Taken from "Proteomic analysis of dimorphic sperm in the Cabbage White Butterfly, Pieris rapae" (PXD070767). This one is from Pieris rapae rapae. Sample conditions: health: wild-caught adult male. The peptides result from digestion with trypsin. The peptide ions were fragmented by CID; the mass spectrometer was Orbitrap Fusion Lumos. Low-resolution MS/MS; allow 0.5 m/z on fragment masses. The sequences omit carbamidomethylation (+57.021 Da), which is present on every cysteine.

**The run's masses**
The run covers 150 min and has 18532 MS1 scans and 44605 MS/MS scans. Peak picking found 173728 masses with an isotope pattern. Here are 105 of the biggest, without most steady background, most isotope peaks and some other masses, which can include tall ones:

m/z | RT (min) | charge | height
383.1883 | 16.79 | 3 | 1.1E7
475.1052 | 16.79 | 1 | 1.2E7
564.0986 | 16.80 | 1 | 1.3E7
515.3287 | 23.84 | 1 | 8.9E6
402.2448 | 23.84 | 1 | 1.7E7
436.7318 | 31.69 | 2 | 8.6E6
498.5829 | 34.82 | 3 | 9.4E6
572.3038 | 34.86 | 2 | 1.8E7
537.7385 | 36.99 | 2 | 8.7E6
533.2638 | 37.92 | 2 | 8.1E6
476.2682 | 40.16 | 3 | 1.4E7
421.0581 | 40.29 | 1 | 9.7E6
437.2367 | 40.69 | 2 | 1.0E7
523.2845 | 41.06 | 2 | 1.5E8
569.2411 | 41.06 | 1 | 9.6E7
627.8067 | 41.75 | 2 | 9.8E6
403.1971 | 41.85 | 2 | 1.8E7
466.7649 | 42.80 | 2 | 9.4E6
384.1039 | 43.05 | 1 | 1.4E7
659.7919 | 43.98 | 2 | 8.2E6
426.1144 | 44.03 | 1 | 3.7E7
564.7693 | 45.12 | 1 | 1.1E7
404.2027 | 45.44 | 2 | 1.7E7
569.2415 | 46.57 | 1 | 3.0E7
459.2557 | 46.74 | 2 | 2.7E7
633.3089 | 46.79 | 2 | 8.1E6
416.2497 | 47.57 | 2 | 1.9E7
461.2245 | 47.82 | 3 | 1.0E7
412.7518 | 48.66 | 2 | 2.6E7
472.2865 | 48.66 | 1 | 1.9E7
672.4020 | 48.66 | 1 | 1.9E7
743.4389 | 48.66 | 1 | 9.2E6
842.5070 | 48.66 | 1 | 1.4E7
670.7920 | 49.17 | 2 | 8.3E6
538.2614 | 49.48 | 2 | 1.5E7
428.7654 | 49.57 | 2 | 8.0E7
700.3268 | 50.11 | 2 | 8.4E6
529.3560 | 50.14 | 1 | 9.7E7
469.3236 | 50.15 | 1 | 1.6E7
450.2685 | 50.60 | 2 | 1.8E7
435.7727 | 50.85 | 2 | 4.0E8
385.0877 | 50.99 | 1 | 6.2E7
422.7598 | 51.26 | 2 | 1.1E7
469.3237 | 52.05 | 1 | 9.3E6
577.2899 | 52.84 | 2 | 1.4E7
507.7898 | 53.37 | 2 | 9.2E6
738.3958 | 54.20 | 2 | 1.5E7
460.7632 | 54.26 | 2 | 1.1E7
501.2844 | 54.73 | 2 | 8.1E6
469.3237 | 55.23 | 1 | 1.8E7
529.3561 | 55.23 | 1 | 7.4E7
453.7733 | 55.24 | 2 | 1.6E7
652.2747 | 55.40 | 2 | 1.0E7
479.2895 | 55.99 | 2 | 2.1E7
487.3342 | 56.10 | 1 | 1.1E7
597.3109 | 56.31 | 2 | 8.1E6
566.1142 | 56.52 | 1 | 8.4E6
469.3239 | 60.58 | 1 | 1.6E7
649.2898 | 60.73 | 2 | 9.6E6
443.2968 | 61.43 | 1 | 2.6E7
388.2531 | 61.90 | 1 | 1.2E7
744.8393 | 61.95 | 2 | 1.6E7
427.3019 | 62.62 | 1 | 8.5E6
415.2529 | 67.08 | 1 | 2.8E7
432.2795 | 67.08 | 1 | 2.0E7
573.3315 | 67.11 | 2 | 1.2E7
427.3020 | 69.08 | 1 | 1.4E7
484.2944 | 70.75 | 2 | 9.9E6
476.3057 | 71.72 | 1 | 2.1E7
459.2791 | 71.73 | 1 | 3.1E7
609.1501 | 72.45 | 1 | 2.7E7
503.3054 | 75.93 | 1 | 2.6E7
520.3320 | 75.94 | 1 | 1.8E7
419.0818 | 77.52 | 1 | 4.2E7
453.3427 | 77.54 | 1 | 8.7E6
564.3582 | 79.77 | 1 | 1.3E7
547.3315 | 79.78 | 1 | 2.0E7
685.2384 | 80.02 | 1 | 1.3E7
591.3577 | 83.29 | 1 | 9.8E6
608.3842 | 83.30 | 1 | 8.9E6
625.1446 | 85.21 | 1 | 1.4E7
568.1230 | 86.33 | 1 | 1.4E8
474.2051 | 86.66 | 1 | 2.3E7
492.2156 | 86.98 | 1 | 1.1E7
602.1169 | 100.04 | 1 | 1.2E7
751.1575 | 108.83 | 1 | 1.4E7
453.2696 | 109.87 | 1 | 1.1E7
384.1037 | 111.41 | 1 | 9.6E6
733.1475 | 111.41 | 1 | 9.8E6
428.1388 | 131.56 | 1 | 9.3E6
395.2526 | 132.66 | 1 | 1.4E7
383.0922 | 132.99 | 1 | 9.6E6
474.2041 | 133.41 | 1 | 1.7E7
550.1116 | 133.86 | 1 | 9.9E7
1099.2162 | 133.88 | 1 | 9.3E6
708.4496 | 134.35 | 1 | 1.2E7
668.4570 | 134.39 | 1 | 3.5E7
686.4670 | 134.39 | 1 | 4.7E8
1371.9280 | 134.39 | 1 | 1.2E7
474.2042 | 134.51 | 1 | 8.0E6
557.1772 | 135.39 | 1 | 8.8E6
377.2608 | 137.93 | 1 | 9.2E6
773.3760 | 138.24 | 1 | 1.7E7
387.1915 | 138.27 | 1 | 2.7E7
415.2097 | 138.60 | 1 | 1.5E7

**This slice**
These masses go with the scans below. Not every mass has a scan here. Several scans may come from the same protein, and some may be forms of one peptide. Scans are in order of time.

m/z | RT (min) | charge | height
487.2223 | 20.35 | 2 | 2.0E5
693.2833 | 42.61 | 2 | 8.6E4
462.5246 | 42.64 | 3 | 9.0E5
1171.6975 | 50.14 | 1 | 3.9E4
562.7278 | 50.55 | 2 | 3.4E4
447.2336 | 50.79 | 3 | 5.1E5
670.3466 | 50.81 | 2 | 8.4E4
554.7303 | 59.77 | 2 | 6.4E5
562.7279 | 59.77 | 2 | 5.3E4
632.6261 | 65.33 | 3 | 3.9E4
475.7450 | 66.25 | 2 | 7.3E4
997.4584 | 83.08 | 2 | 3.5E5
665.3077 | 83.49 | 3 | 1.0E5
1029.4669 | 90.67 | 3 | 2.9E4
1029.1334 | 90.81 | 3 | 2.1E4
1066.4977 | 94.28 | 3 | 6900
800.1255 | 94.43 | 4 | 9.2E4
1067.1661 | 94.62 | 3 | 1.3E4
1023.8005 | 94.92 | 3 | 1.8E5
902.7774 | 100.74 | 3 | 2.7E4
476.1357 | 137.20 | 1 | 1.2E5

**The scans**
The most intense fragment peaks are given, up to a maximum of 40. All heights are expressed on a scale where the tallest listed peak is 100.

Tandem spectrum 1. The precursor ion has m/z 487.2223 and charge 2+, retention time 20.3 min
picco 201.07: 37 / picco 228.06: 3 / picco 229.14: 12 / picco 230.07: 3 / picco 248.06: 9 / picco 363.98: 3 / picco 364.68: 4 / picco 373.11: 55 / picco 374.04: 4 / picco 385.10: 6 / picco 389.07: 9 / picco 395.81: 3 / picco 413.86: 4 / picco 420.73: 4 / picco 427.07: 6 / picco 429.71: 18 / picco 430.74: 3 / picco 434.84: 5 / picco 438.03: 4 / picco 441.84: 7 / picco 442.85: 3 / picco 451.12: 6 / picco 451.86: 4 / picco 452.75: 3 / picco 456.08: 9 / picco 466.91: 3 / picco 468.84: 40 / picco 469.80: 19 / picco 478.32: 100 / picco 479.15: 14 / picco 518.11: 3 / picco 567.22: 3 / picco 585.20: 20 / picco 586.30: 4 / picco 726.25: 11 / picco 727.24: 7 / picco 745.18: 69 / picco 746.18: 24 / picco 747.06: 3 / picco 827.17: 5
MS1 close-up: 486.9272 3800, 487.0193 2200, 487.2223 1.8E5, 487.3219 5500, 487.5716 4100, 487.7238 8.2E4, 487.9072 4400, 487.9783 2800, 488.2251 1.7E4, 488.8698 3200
Possible peptides: {"DICEAHTK": "99%"}
Assigned peaks: a2 201.07 | b2 229.14 | y2 248.06 | y6²⁺ 373.11 | y3 385.10 | b3 389.07 | y7²⁺ 429.71 | y4 456.08 | precursor-H2O²⁺ 478.32 | b4 518.11 | y5-H2O 567.22 | y5 585.20 | y5 13C 586.30 | b6 726.25 | y6 745.18 | y6 13C 746.18 | b7 827.17

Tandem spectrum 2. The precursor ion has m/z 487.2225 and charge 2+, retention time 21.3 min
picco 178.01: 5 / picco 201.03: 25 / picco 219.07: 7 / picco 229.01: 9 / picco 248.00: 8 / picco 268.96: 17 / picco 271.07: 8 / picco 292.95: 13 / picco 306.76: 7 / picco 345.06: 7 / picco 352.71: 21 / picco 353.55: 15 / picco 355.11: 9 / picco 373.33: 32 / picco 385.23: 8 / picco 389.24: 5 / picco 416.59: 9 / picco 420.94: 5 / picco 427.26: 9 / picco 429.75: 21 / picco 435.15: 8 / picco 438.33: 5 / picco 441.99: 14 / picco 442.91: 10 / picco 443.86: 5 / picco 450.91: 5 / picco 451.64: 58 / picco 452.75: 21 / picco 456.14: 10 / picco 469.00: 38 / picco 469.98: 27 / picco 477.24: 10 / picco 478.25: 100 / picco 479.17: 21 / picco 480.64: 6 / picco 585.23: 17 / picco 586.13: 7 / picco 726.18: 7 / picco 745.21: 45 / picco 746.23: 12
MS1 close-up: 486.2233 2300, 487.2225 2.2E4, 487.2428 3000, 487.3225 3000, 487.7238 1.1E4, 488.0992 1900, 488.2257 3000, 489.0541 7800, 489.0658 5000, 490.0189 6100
Same precursor as scan 1. The peaks in common include scan 1's b6, y2, y3, y4, y5, y6, y6²⁺ and y7²⁺.
Possible peptides: {"DICEAHTK": "99%"}
Assigned peaks: a2 201.03 | b2 229.01 | y2 248.00 | y6²⁺ 373.33 | y3 385.23 | b3 389.24 | y7²⁺ 429.75 | y4-H2O 438.33 | y4 456.14 | precursor-H2O²⁺ 478.25 | y5 585.23 | y5 13C 586.13 | b6 726.18 | y6 745.21 | y6 13C 746.23

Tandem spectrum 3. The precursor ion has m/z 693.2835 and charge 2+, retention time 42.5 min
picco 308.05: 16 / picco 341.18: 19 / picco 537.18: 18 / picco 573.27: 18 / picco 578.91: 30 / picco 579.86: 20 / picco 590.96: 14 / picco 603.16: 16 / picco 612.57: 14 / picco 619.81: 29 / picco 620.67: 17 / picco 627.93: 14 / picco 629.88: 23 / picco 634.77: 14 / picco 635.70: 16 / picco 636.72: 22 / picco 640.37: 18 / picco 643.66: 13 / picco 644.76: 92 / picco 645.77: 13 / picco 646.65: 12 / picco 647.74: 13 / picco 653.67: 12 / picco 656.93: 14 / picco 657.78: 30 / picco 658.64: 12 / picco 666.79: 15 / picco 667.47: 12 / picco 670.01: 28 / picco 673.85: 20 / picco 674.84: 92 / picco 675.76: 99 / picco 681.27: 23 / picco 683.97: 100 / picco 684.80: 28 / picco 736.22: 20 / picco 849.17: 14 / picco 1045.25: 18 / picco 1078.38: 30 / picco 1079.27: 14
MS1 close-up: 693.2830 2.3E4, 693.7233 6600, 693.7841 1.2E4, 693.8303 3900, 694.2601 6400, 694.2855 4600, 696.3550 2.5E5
Possible peptides: {"FCNDLCEYHK": "90%"}
Assigned peaks: b2 308.05 | b4 537.18 | y9²⁺ 619.81 | precursor-H2O²⁺ 683.97 | y5 736.22 | y6 849.17 | y8 1078.38 | y8 13C 1079.27

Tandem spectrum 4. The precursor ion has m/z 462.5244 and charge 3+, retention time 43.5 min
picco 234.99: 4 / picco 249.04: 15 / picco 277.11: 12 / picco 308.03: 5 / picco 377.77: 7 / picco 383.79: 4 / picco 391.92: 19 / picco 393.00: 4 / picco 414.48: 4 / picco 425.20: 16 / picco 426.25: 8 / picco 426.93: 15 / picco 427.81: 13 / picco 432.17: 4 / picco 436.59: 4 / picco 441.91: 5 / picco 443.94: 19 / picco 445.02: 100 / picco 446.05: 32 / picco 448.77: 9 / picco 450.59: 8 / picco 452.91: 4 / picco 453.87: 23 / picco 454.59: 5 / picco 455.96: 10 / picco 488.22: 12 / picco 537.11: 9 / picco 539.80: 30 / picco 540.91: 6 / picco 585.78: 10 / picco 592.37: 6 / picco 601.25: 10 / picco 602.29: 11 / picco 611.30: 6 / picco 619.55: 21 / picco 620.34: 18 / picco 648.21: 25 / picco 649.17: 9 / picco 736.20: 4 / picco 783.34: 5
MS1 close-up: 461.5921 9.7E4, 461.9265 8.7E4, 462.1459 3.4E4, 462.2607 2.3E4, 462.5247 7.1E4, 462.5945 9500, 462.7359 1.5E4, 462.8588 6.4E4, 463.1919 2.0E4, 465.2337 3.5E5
The same neutral mass as scan 3, at another charge. Recurring here: that scan's b2, b4 and y5.
Possible peptides: {"FCNDLCEYHK": "95%"}
Assigned peaks: b2 308.03 | y6²⁺ 425.20 | b4 537.11 | y8²⁺ 539.80 | y5 736.20

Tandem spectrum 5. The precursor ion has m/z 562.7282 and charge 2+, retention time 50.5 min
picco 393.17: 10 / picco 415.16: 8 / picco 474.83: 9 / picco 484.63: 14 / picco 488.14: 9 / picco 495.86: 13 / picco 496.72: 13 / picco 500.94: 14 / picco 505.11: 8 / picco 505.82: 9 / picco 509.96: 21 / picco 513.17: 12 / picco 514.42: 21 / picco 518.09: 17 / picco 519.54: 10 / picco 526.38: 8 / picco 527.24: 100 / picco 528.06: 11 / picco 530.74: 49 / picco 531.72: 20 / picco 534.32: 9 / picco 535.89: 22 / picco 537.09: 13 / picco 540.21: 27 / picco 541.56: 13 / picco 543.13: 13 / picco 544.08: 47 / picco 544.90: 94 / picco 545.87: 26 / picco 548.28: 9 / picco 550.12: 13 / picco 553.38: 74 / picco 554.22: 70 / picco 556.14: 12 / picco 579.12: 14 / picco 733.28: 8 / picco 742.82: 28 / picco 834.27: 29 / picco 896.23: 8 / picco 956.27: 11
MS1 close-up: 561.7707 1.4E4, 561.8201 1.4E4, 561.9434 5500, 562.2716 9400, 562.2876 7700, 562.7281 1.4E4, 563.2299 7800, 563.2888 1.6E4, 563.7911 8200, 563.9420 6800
Possible peptides: {"APDDM[Oxidation]WMSR": "95%"}
Assigned peaks: y3 393.17 | y8²⁺ 527.24 | precursor-H2O²⁺ 553.38 | y4 579.12 | y7 956.27

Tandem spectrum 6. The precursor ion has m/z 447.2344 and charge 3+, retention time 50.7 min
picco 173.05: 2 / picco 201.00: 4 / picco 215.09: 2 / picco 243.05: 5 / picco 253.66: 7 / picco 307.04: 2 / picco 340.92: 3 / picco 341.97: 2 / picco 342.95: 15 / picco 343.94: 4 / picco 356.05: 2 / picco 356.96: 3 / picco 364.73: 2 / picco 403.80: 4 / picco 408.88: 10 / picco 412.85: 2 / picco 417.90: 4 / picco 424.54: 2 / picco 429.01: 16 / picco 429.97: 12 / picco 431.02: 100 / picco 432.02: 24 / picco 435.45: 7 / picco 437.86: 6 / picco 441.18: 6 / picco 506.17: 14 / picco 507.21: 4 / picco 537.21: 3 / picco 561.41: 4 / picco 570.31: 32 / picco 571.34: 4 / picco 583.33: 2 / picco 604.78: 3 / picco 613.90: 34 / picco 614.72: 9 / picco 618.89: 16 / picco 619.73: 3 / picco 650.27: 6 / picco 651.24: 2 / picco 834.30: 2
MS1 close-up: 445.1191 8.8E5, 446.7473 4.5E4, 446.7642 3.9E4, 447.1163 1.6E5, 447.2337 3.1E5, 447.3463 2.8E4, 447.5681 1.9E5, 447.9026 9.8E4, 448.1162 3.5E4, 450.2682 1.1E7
Possible peptides: {"LSGKFETAPFDK": "90%"}
Assigned peaks: b2 201.00 | y4²⁺ 253.66 | b8-H2O²⁺ or y3 408.88 | b8²⁺ 417.90 | y4 506.17 | y4 13C 507.21 | y10²⁺ 570.31 | y11²⁺ 613.90 | b8 834.30

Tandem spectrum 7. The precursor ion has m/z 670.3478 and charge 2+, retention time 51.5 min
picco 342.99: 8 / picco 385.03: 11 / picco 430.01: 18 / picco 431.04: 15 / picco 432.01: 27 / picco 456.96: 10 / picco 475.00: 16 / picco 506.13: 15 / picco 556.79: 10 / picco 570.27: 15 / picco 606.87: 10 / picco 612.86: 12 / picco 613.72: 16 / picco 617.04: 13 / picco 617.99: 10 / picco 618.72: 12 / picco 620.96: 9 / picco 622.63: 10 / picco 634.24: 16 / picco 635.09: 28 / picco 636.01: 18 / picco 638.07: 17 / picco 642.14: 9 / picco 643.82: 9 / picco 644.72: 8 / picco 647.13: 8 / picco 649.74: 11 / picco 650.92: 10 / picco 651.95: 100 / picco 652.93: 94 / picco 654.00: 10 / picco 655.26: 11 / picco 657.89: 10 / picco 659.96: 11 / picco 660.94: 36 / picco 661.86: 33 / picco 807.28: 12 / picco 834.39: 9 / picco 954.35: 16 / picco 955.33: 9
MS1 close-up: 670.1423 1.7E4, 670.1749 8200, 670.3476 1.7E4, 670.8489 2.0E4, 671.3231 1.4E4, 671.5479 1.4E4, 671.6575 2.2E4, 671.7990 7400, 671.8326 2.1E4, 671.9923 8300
Same neutral mass as scan 6, at another charge. Shared peaks include that scan's b8, y4, y10²⁺ and y11²⁺.
Possible peptides: {"LSGKFETAPFDK": "99%"}
Assigned peaks: y4 506.13 | y10²⁺ 570.27 | y11²⁺ 613.72 | precursor-H2O²⁺ 660.94 | y7 807.28 | b8 834.39 | y8 954.35 | y8 13C 955.33

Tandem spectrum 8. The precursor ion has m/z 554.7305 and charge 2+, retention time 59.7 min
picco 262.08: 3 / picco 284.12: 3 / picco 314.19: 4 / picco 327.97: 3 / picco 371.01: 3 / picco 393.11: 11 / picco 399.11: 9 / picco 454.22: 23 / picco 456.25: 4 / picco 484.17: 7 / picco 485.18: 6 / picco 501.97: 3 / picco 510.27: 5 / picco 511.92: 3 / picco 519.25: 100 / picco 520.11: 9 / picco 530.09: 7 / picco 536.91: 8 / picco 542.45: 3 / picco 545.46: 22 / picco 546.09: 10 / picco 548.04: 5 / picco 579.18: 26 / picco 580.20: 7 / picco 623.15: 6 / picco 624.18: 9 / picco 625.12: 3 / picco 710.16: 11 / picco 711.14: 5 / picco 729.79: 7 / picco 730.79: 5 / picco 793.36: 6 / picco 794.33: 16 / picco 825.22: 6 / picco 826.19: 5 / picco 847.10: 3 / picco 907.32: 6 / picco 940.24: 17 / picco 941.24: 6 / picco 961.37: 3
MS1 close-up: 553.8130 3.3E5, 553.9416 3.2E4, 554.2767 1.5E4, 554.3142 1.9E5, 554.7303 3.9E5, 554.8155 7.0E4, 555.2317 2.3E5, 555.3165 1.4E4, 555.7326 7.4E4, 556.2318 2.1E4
Compared with scan 5, the neutral mass is about 16.00 Da lighter. Shared peaks include scan 5's y3 and y4. Moved by the same mass, divided by the ion's charge: that scan's y7 to 940.24, y8²⁺ to 519.25.
Possible peptides: {"APDDMWMSR": "99%"}
Assigned peaks: y2 262.08 | b3 284.12 | a4 371.01 | y3 393.11 | b4 399.11 | y8²⁺ 519.25 | b5 530.09 | precursor-H2O²⁺ 545.46 | y4 579.18 | y4 13C 580.20 | y5 710.16 | y5 13C 711.14 | y6 825.22 | b7 847.10 | y7 940.24 | y7 13C 941.24

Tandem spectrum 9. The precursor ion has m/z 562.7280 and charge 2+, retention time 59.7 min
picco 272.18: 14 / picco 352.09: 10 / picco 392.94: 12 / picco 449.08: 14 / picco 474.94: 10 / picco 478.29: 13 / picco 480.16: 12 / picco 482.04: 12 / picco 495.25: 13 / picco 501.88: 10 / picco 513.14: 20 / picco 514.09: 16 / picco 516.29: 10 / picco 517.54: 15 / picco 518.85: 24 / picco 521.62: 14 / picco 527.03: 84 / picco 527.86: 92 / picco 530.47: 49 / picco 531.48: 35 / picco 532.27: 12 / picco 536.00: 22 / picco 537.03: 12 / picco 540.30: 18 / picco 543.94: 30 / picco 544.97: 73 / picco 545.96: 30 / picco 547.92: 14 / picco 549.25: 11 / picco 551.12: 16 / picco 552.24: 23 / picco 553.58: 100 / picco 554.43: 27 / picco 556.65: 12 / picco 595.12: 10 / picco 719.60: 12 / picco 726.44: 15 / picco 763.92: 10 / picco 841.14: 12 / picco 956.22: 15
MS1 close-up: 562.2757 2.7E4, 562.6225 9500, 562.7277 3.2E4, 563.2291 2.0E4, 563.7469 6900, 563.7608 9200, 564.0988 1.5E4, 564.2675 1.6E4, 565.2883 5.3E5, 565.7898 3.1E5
Relative to scan 8, this peptide measures about 15.99 Da heavier. Recurring here: that scan's b5. Moved by the same mass: scan 8's y4 to 595.12, y5 to 726.44, y7 to 956.22.
Possible peptides: {"APDDMWM[Oxidation]SR": "70%", "APDDM[Oxidation]WMSR": "25%"}
Too few site-determining ions to place the modification firmly.
Assigned peaks (first sequence): b5 530.47 | precursor-H2O²⁺ 553.58 | y4 595.12 | y5 726.44 | y7 956.22

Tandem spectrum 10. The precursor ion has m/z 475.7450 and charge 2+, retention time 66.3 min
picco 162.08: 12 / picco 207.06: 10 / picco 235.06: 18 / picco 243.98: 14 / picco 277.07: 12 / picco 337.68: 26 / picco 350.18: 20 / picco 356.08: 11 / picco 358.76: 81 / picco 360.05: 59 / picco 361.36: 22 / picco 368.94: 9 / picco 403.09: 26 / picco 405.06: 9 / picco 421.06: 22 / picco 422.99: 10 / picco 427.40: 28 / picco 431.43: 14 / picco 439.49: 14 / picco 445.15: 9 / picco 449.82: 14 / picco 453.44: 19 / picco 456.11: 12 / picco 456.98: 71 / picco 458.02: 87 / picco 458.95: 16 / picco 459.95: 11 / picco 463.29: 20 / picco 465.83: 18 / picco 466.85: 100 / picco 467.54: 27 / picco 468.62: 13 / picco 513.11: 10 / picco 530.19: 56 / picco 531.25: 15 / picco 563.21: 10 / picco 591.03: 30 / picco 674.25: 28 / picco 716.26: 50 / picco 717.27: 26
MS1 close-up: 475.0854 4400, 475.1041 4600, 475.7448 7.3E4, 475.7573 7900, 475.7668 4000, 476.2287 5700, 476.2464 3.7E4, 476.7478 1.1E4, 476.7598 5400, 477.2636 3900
Possible peptides: {"FSWGIANR": "80%"}
Assigned peaks: a2 207.06 | b2 235.06 | y6²⁺ 358.76 | y3 360.05 | b3-H2O 403.09 | b3 421.06 | y4-NH3 456.11 | precursor-H2O²⁺ 466.85 | y5 530.19 | y5 13C 531.25 | a5 563.21 | y6 716.26 | y6 13C 717.27

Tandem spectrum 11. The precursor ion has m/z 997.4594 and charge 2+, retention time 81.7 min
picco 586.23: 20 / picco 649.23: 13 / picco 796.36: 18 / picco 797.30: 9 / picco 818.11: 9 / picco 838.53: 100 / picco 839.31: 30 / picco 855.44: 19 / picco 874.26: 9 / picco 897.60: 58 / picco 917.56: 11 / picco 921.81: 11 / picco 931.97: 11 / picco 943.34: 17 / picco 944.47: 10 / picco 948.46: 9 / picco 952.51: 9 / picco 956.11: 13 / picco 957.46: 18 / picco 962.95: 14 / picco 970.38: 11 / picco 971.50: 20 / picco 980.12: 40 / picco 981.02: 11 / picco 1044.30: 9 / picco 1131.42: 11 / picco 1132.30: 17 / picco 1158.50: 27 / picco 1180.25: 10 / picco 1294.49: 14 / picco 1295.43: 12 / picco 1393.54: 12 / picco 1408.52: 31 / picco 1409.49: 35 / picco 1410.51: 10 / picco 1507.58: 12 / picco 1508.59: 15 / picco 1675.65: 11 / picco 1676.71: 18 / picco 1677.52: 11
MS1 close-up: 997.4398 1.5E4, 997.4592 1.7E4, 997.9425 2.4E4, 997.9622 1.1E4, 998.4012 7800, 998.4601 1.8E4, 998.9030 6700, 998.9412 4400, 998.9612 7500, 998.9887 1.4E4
Possible peptides: {"GGGFPAVNYEFSYCGIGAK": "90%"}
Assigned peaks: b7 586.23 | y15²⁺ 838.53 | y8 855.44 | y10 1131.42 | y11 1294.49 | y11 13C 1295.43 | y12 1408.52 | y12 13C 1409.49 | y13 1507.58 | y15 1675.65

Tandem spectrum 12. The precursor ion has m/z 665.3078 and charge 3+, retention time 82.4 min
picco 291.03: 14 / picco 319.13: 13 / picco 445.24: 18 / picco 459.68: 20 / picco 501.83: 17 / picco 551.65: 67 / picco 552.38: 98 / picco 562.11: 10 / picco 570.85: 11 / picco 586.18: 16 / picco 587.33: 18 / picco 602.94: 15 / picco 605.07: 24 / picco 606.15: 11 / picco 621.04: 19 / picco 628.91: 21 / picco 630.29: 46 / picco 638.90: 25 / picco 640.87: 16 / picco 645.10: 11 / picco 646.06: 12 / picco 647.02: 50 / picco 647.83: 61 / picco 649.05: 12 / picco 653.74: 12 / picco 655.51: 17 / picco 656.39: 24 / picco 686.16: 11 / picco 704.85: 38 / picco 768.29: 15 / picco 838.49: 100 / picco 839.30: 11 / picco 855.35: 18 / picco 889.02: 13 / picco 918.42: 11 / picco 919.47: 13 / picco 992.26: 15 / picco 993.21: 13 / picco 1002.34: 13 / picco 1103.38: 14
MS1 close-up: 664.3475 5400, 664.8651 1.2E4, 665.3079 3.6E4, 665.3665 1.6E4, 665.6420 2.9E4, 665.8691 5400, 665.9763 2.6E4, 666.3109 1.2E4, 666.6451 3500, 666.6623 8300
Same neutral mass as scan 11, at another charge. The peaks in common include that scan's b7, y8 and y15²⁺.
Possible peptides: {"GGGFPAVNYEFSYCGIGAK": "90%"}
Assigned peaks: a4 291.03 | b4 319.13 | y5 445.24 | y9²⁺ 501.83 | b7 586.18 | y11-H2O²⁺ 638.90 | y11²⁺ 647.83 | y12²⁺ 704.85 | y7 768.29 | y15²⁺ 838.49 | y8 855.35 | b17²⁺ 889.02 | b10 992.26 | y9 1002.34

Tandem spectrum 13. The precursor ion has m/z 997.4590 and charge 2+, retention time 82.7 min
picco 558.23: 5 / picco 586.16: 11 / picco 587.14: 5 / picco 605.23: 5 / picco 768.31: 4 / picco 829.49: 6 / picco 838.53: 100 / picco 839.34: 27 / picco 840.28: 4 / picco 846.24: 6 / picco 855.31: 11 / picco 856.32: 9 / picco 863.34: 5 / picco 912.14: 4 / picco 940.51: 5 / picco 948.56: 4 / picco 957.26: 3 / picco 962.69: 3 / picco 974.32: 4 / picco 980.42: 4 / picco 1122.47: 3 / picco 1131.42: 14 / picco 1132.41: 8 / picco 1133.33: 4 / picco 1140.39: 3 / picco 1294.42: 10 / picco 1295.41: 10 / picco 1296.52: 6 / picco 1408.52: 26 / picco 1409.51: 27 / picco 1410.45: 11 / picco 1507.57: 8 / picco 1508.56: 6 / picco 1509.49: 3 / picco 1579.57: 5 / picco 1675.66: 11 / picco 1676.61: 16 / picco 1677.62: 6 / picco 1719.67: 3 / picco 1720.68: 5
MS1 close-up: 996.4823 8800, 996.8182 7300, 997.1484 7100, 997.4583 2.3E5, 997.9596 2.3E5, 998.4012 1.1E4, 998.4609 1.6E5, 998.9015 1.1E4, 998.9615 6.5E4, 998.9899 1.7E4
Same precursor as scan 11. Recurring here: scan 11's b7, y8, y10, y11, y12, y13, y15 and y15²⁺.
Possible peptides: {"GGGFPAVNYEFSYCGIGAK": "99%"}
Assigned peaks: a7 558.23 | b7 586.16 | y6 605.23 | y7 768.31 | y15-H2O²⁺ 829.49 | y15²⁺ 838.53 | b9-NH3 846.24 | y8 855.31 | b9 863.34 | y17²⁺ 940.51 | b10-H2O 974.32 | b11-NH3 1122.47 | y10 1131.42 | y10 13C 1132.41 | y11 1294.42 | y11 13C 1295.41 | y12 1408.52 | y12 13C 1409.51 | y13 1507.57 | y13 13C 1508.56 | y15 1675.66 | b16 1719.67

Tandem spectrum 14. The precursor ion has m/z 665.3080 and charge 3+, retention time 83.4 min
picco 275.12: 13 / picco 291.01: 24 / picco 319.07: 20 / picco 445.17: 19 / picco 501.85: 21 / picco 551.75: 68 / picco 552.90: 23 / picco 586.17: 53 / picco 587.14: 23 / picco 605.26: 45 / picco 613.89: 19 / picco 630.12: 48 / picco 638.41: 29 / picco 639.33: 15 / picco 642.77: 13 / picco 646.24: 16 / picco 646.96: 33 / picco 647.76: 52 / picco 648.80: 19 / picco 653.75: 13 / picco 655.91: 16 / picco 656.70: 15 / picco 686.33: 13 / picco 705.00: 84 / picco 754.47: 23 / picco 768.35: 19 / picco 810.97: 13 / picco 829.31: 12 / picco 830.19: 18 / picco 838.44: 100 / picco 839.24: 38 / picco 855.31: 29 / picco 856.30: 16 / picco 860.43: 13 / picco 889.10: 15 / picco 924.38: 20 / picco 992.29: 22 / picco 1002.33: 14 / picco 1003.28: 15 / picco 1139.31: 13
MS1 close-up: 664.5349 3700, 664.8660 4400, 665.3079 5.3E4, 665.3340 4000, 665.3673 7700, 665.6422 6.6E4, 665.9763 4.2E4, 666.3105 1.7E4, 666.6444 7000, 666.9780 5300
Same precursor as scan 12. Recurring here: that scan's y5, y7, y8, y9, y9²⁺, y11²⁺, y12²⁺ and y15²⁺.
Possible peptides: {"GGGFPAVNYEFSYCGIGAK": "99%"}
Assigned peaks: y3 275.12 | b4 319.07 | y5 445.17 | y9²⁺ 501.85 | b7 586.17 | b7 13C 587.14 | y6 605.26 | b12²⁺ 613.89 | y11²⁺ 647.76 | b13-H2O²⁺ 686.33 | y12²⁺ 705.00 | y13²⁺ 754.47 | y7 768.35 | y15-H2O²⁺ 829.31 | y15²⁺ 838.44 | y8 855.31 | y8 13C 856.30 | b16²⁺ 860.43 | b17²⁺ 889.10 | b18²⁺ 924.38 | b10 992.29 | y9 1002.33 | b11 1139.31

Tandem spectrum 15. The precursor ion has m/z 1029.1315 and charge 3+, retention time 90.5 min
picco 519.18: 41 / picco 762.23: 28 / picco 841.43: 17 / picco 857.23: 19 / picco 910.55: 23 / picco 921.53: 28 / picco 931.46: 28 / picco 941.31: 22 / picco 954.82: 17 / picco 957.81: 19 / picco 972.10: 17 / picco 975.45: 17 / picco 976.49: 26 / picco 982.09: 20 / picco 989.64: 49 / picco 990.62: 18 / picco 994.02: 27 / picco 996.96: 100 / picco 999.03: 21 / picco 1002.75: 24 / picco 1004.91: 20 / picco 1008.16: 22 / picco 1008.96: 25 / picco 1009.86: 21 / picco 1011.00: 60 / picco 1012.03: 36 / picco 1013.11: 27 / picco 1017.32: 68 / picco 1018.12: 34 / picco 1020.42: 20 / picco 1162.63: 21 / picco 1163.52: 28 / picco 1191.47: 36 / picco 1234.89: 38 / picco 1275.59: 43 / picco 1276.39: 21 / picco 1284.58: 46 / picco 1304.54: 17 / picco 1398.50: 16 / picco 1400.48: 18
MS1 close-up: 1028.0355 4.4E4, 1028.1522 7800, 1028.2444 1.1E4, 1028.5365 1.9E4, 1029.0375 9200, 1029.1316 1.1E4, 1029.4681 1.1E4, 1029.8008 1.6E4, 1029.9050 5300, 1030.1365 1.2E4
Possible peptides: {"RPAGDCDPYLVCGLLM[Oxidation]DTCLGSVGSGGGGK": "90%"}
Assigned peaks: y7 519.18 | y10 762.23 | y18²⁺ or a8 841.43 | y19²⁺ 921.53 | b17²⁺ 975.45 | b20²⁺ 1162.63 | b21²⁺ 1191.47 | b22²⁺ 1234.89 | y15 1398.50

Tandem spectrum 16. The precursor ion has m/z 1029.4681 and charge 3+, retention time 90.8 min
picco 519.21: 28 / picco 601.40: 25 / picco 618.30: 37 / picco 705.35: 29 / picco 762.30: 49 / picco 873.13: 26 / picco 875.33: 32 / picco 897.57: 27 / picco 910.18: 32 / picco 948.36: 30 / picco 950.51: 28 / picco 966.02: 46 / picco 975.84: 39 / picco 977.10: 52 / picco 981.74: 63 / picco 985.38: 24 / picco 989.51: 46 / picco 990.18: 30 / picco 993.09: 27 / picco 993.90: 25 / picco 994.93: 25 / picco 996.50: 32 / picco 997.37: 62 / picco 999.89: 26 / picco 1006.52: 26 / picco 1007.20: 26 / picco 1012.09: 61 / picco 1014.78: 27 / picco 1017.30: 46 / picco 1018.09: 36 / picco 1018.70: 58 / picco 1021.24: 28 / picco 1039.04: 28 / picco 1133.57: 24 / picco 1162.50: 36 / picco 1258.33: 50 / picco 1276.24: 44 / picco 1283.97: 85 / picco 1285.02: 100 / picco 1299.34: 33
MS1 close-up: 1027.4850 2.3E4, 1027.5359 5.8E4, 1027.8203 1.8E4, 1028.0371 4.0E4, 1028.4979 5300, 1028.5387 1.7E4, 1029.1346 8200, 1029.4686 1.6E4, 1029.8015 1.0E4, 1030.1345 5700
Possible peptides: {"RPAGDCDPYLVCGLLM[Oxidation]DTCLGSVGSGGGGK via the M+1 peak": "60%"}
Assigned peaks: y7 519.21 | y8-NH3 601.40 | y8 618.30 | y9 705.35 | y10 762.30 | y11 875.33 | b17²⁺ 975.84 | b20²⁺ 1162.50 | b23²⁺ 1283.97

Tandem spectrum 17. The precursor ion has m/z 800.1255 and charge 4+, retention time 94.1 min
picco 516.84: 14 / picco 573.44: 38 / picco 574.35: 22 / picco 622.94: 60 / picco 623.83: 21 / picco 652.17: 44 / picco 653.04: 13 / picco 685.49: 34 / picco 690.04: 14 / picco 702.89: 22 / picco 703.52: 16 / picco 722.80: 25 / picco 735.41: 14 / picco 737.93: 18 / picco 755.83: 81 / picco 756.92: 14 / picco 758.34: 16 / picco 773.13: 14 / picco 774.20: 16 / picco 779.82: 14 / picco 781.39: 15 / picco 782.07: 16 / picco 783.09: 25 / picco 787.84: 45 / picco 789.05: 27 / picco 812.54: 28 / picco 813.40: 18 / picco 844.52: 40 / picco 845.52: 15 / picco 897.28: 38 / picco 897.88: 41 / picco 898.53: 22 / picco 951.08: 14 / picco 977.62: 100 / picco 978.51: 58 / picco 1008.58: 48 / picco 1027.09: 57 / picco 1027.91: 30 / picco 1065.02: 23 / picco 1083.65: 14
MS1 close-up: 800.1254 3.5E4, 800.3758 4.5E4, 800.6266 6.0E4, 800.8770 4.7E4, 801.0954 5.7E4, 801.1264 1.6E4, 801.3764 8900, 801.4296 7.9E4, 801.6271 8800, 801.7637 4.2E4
Possible peptides: {"RPAGDCDPYLVCGLLMDTCLGSVGSGGGGKK": "60%"}
Assigned peaks: b9²⁺ 516.84 | b10²⁺ 573.44 | b11²⁺ 622.94 | y20³⁺ 652.17 | b12²⁺ 702.89 | y16²⁺ 755.83 | b14²⁺ 787.84 | y17²⁺ 812.54 | b15²⁺ 844.52 | y19²⁺ 897.88 | y20²⁺ 977.62 | y21²⁺ 1027.09 | y22²⁺ 1083.65

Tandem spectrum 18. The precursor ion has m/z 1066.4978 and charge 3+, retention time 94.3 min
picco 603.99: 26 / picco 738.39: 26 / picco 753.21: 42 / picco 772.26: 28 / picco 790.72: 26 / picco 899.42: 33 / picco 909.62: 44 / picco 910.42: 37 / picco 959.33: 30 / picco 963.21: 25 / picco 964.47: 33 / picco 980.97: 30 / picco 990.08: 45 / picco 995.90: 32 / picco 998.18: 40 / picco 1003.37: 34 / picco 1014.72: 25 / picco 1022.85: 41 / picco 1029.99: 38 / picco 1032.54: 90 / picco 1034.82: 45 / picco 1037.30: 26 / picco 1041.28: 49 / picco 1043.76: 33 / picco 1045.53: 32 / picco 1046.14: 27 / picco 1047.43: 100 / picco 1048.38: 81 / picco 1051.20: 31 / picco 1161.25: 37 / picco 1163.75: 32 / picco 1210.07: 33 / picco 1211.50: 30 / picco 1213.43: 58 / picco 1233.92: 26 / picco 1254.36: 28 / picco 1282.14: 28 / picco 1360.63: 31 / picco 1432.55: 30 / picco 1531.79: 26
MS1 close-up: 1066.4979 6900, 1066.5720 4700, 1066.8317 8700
Possible peptides: {"RPAGDCDPYLVCGLLMDTCLGSVGSGGGGKK": "60%"}
Assigned peaks: b7 772.26 | y12 1003.37 | y30³⁺ 1014.72 | b9 1032.54 | y13 1163.75

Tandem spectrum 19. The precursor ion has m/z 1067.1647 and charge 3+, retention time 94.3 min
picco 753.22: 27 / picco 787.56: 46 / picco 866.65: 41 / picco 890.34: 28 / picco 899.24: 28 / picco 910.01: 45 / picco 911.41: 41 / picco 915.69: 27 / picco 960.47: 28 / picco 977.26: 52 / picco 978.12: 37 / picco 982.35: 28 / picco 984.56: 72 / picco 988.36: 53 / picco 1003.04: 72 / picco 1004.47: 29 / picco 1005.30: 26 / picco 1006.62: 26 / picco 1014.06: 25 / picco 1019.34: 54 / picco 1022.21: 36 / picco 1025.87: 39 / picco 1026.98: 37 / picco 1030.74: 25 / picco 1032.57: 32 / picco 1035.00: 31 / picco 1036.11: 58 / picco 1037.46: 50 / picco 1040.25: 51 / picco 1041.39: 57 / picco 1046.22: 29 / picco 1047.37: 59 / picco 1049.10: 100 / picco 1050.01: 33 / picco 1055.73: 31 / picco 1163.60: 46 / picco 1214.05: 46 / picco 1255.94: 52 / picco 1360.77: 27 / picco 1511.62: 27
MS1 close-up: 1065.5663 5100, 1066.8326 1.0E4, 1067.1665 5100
Possible peptides: {"RPAGDCDPYLVCGLLMDTCLGSVGSGGGGKK via the M+2 peak": "90%"}
Assigned peaks: y11 890.34 | b16²⁺ 910.01 | y29³⁺ 982.35 | a9 1004.47 | b9 1032.57 | y13 1163.60 | y24²⁺ 1214.05

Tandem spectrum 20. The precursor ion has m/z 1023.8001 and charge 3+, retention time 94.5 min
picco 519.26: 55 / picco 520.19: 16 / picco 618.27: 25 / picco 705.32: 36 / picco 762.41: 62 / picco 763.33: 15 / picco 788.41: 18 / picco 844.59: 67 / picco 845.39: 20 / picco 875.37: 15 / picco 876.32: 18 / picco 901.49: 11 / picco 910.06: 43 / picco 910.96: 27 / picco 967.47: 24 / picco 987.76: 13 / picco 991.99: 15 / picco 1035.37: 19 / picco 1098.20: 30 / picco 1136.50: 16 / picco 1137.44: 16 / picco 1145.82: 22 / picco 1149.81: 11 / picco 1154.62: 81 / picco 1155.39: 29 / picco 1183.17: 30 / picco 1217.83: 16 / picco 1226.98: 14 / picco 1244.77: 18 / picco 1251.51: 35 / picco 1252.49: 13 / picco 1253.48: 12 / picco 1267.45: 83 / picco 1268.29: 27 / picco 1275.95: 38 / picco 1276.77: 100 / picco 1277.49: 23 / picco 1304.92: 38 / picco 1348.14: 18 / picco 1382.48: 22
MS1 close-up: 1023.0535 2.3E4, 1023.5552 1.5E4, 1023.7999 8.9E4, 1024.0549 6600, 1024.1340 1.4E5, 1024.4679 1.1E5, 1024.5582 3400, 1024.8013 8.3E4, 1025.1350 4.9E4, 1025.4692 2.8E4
Compared with scan 15, the neutral mass is about 15.99 Da lighter. Recurring here: scan 15's y7 and y10. Shifted by that mass, divided by the ion's charge: that scan's b17²⁺ to 967.47, b20²⁺ to 1154.62, b21²⁺ to 1183.17, b22²⁺ to 1226.98, y15 to 1382.48.
Possible peptides: {"RPAGDCDPYLVCGLLMDTCLGSVGSGGGGK": "90%"}
Assigned peaks: y7 519.26 | y7 13C 520.19 | y8 618.27 | y9 705.32 | y10 762.41 | y10 13C 763.33 | b15²⁺ 844.59 | y11 875.37 | b16²⁺ 910.06 | b17²⁺ 967.47 | y12 1035.37 | b19²⁺ 1098.20 | y13 1136.50 | y23²⁺ 1149.81 | b20²⁺ 1154.62 | b21²⁺ 1183.17 | b22²⁺ 1226.98 | b11 1244.77 | y14 1251.51 | y14 13C 1252.49 | b23²⁺ 1275.95 | b24²⁺ 1304.92 | b25²⁺ 1348.14 | y15 1382.48

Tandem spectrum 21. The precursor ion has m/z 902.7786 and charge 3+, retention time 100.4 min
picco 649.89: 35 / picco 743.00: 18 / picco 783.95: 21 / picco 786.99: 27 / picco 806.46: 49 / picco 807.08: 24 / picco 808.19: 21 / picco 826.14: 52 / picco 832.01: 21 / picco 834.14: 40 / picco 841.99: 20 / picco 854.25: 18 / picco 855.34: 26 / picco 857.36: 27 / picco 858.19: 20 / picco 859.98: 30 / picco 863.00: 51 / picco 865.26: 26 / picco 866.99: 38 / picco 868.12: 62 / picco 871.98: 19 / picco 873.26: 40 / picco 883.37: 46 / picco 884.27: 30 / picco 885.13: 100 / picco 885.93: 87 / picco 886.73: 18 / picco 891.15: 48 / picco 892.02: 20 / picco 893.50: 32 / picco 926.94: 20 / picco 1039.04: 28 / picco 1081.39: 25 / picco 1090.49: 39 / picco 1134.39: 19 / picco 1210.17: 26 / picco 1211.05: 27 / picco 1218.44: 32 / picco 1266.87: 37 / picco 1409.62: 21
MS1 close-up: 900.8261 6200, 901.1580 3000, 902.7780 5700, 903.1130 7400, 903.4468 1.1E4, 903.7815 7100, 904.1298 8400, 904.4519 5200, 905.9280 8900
Possible peptides: {"VEAEVGPEELAGDIYYNNLENVIR": "90%"}
Assigned peaks: b15²⁺ 786.99 | y7 857.36 | b19²⁺ 1039.04 | y19²⁺ 1090.49 | y9 1134.39 | b22²⁺ 1210.17 | b23²⁺ 1266.87 | b14 1409.62

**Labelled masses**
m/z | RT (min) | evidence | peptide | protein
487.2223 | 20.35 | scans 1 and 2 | DICEAHTK | glutamine synthetase (A0A821Y623)
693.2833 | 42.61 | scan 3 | FCNDLCEYHK | glutamine synthetase (A0A821Y623)
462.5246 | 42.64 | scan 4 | FCNDLCEYHK | glutamine synthetase (A0A821Y623)
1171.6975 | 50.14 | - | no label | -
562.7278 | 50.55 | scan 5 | APDDM[Oxidation]WMSR | glutamine synthetase (A0A821Y623)
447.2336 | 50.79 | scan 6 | LSGKFETAPFDK | glutamine synthetase (A0A821Y623)
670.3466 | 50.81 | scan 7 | LSGKFETAPFDK | glutamine synthetase (A0A821Y623)
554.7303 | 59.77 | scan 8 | APDDMWMSR | glutamine synthetase (A0A821Y623)
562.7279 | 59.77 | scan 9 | APDDMWM[Oxidation]SR (site uncertain) | glutamine synthetase (A0A821Y623)
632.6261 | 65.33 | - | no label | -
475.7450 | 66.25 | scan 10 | FSWGIANR (uncertain) | glutamine synthetase (A0A821Y623), if the peptide is right
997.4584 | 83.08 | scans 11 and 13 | GGGFPAVNYEFSYCGIGAK | glutamine synthetase (A0A821Y623)
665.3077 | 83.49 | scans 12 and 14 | GGGFPAVNYEFSYCGIGAK | glutamine synthetase (A0A821Y623)
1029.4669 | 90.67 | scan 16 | RPAGDCDPYLVCGLLM[Oxidation]DTCLGSVGSGGGGK via the M+1 peak (uncertain) | glutamine synthetase (A0A821Y623), if the peptide is right
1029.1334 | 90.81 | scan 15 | RPAGDCDPYLVCGLLM[Oxidation]DTCLGSVGSGGGGK | glutamine synthetase (A0A821Y623)
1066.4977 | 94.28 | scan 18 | RPAGDCDPYLVCGLLMDTCLGSVGSGGGGKK (uncertain) | glutamine synthetase (A0A821Y623), if the peptide is right
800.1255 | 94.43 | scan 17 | RPAGDCDPYLVCGLLMDTCLGSVGSGGGGKK (uncertain) | glutamine synthetase (A0A821Y623), if the peptide is right
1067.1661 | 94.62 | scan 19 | RPAGDCDPYLVCGLLMDTCLGSVGSGGGGKK via the M+2 peak | glutamine synthetase (A0A821Y623)
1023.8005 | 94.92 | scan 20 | RPAGDCDPYLVCGLLMDTCLGSVGSGGGGK | glutamine synthetase (A0A821Y623)
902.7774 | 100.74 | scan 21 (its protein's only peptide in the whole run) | VEAEVGPEELAGDIYYNNLENVIR | a variant or close relative of Pyruvate dehydrogenase E1 component subunit alpha (A0A9P0XHB5) (rests on one peptide)
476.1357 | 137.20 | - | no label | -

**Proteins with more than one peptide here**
- Scans 1, 2, 3, 4, 5, 6, 7, 8, 9, 11, 12, 13, 14, 15, 19 and 20: 7 peptides of glutamine synthetase (PMACD_LOCUS16520, A0A821Y623, Pieris macdunnoughi). These scans cover residues 145-154, 181-199, 205-212, 245-253, 330-341 and 371-401 of its 405 residues. Scans 10, 16, 17 and 18 may belong here too.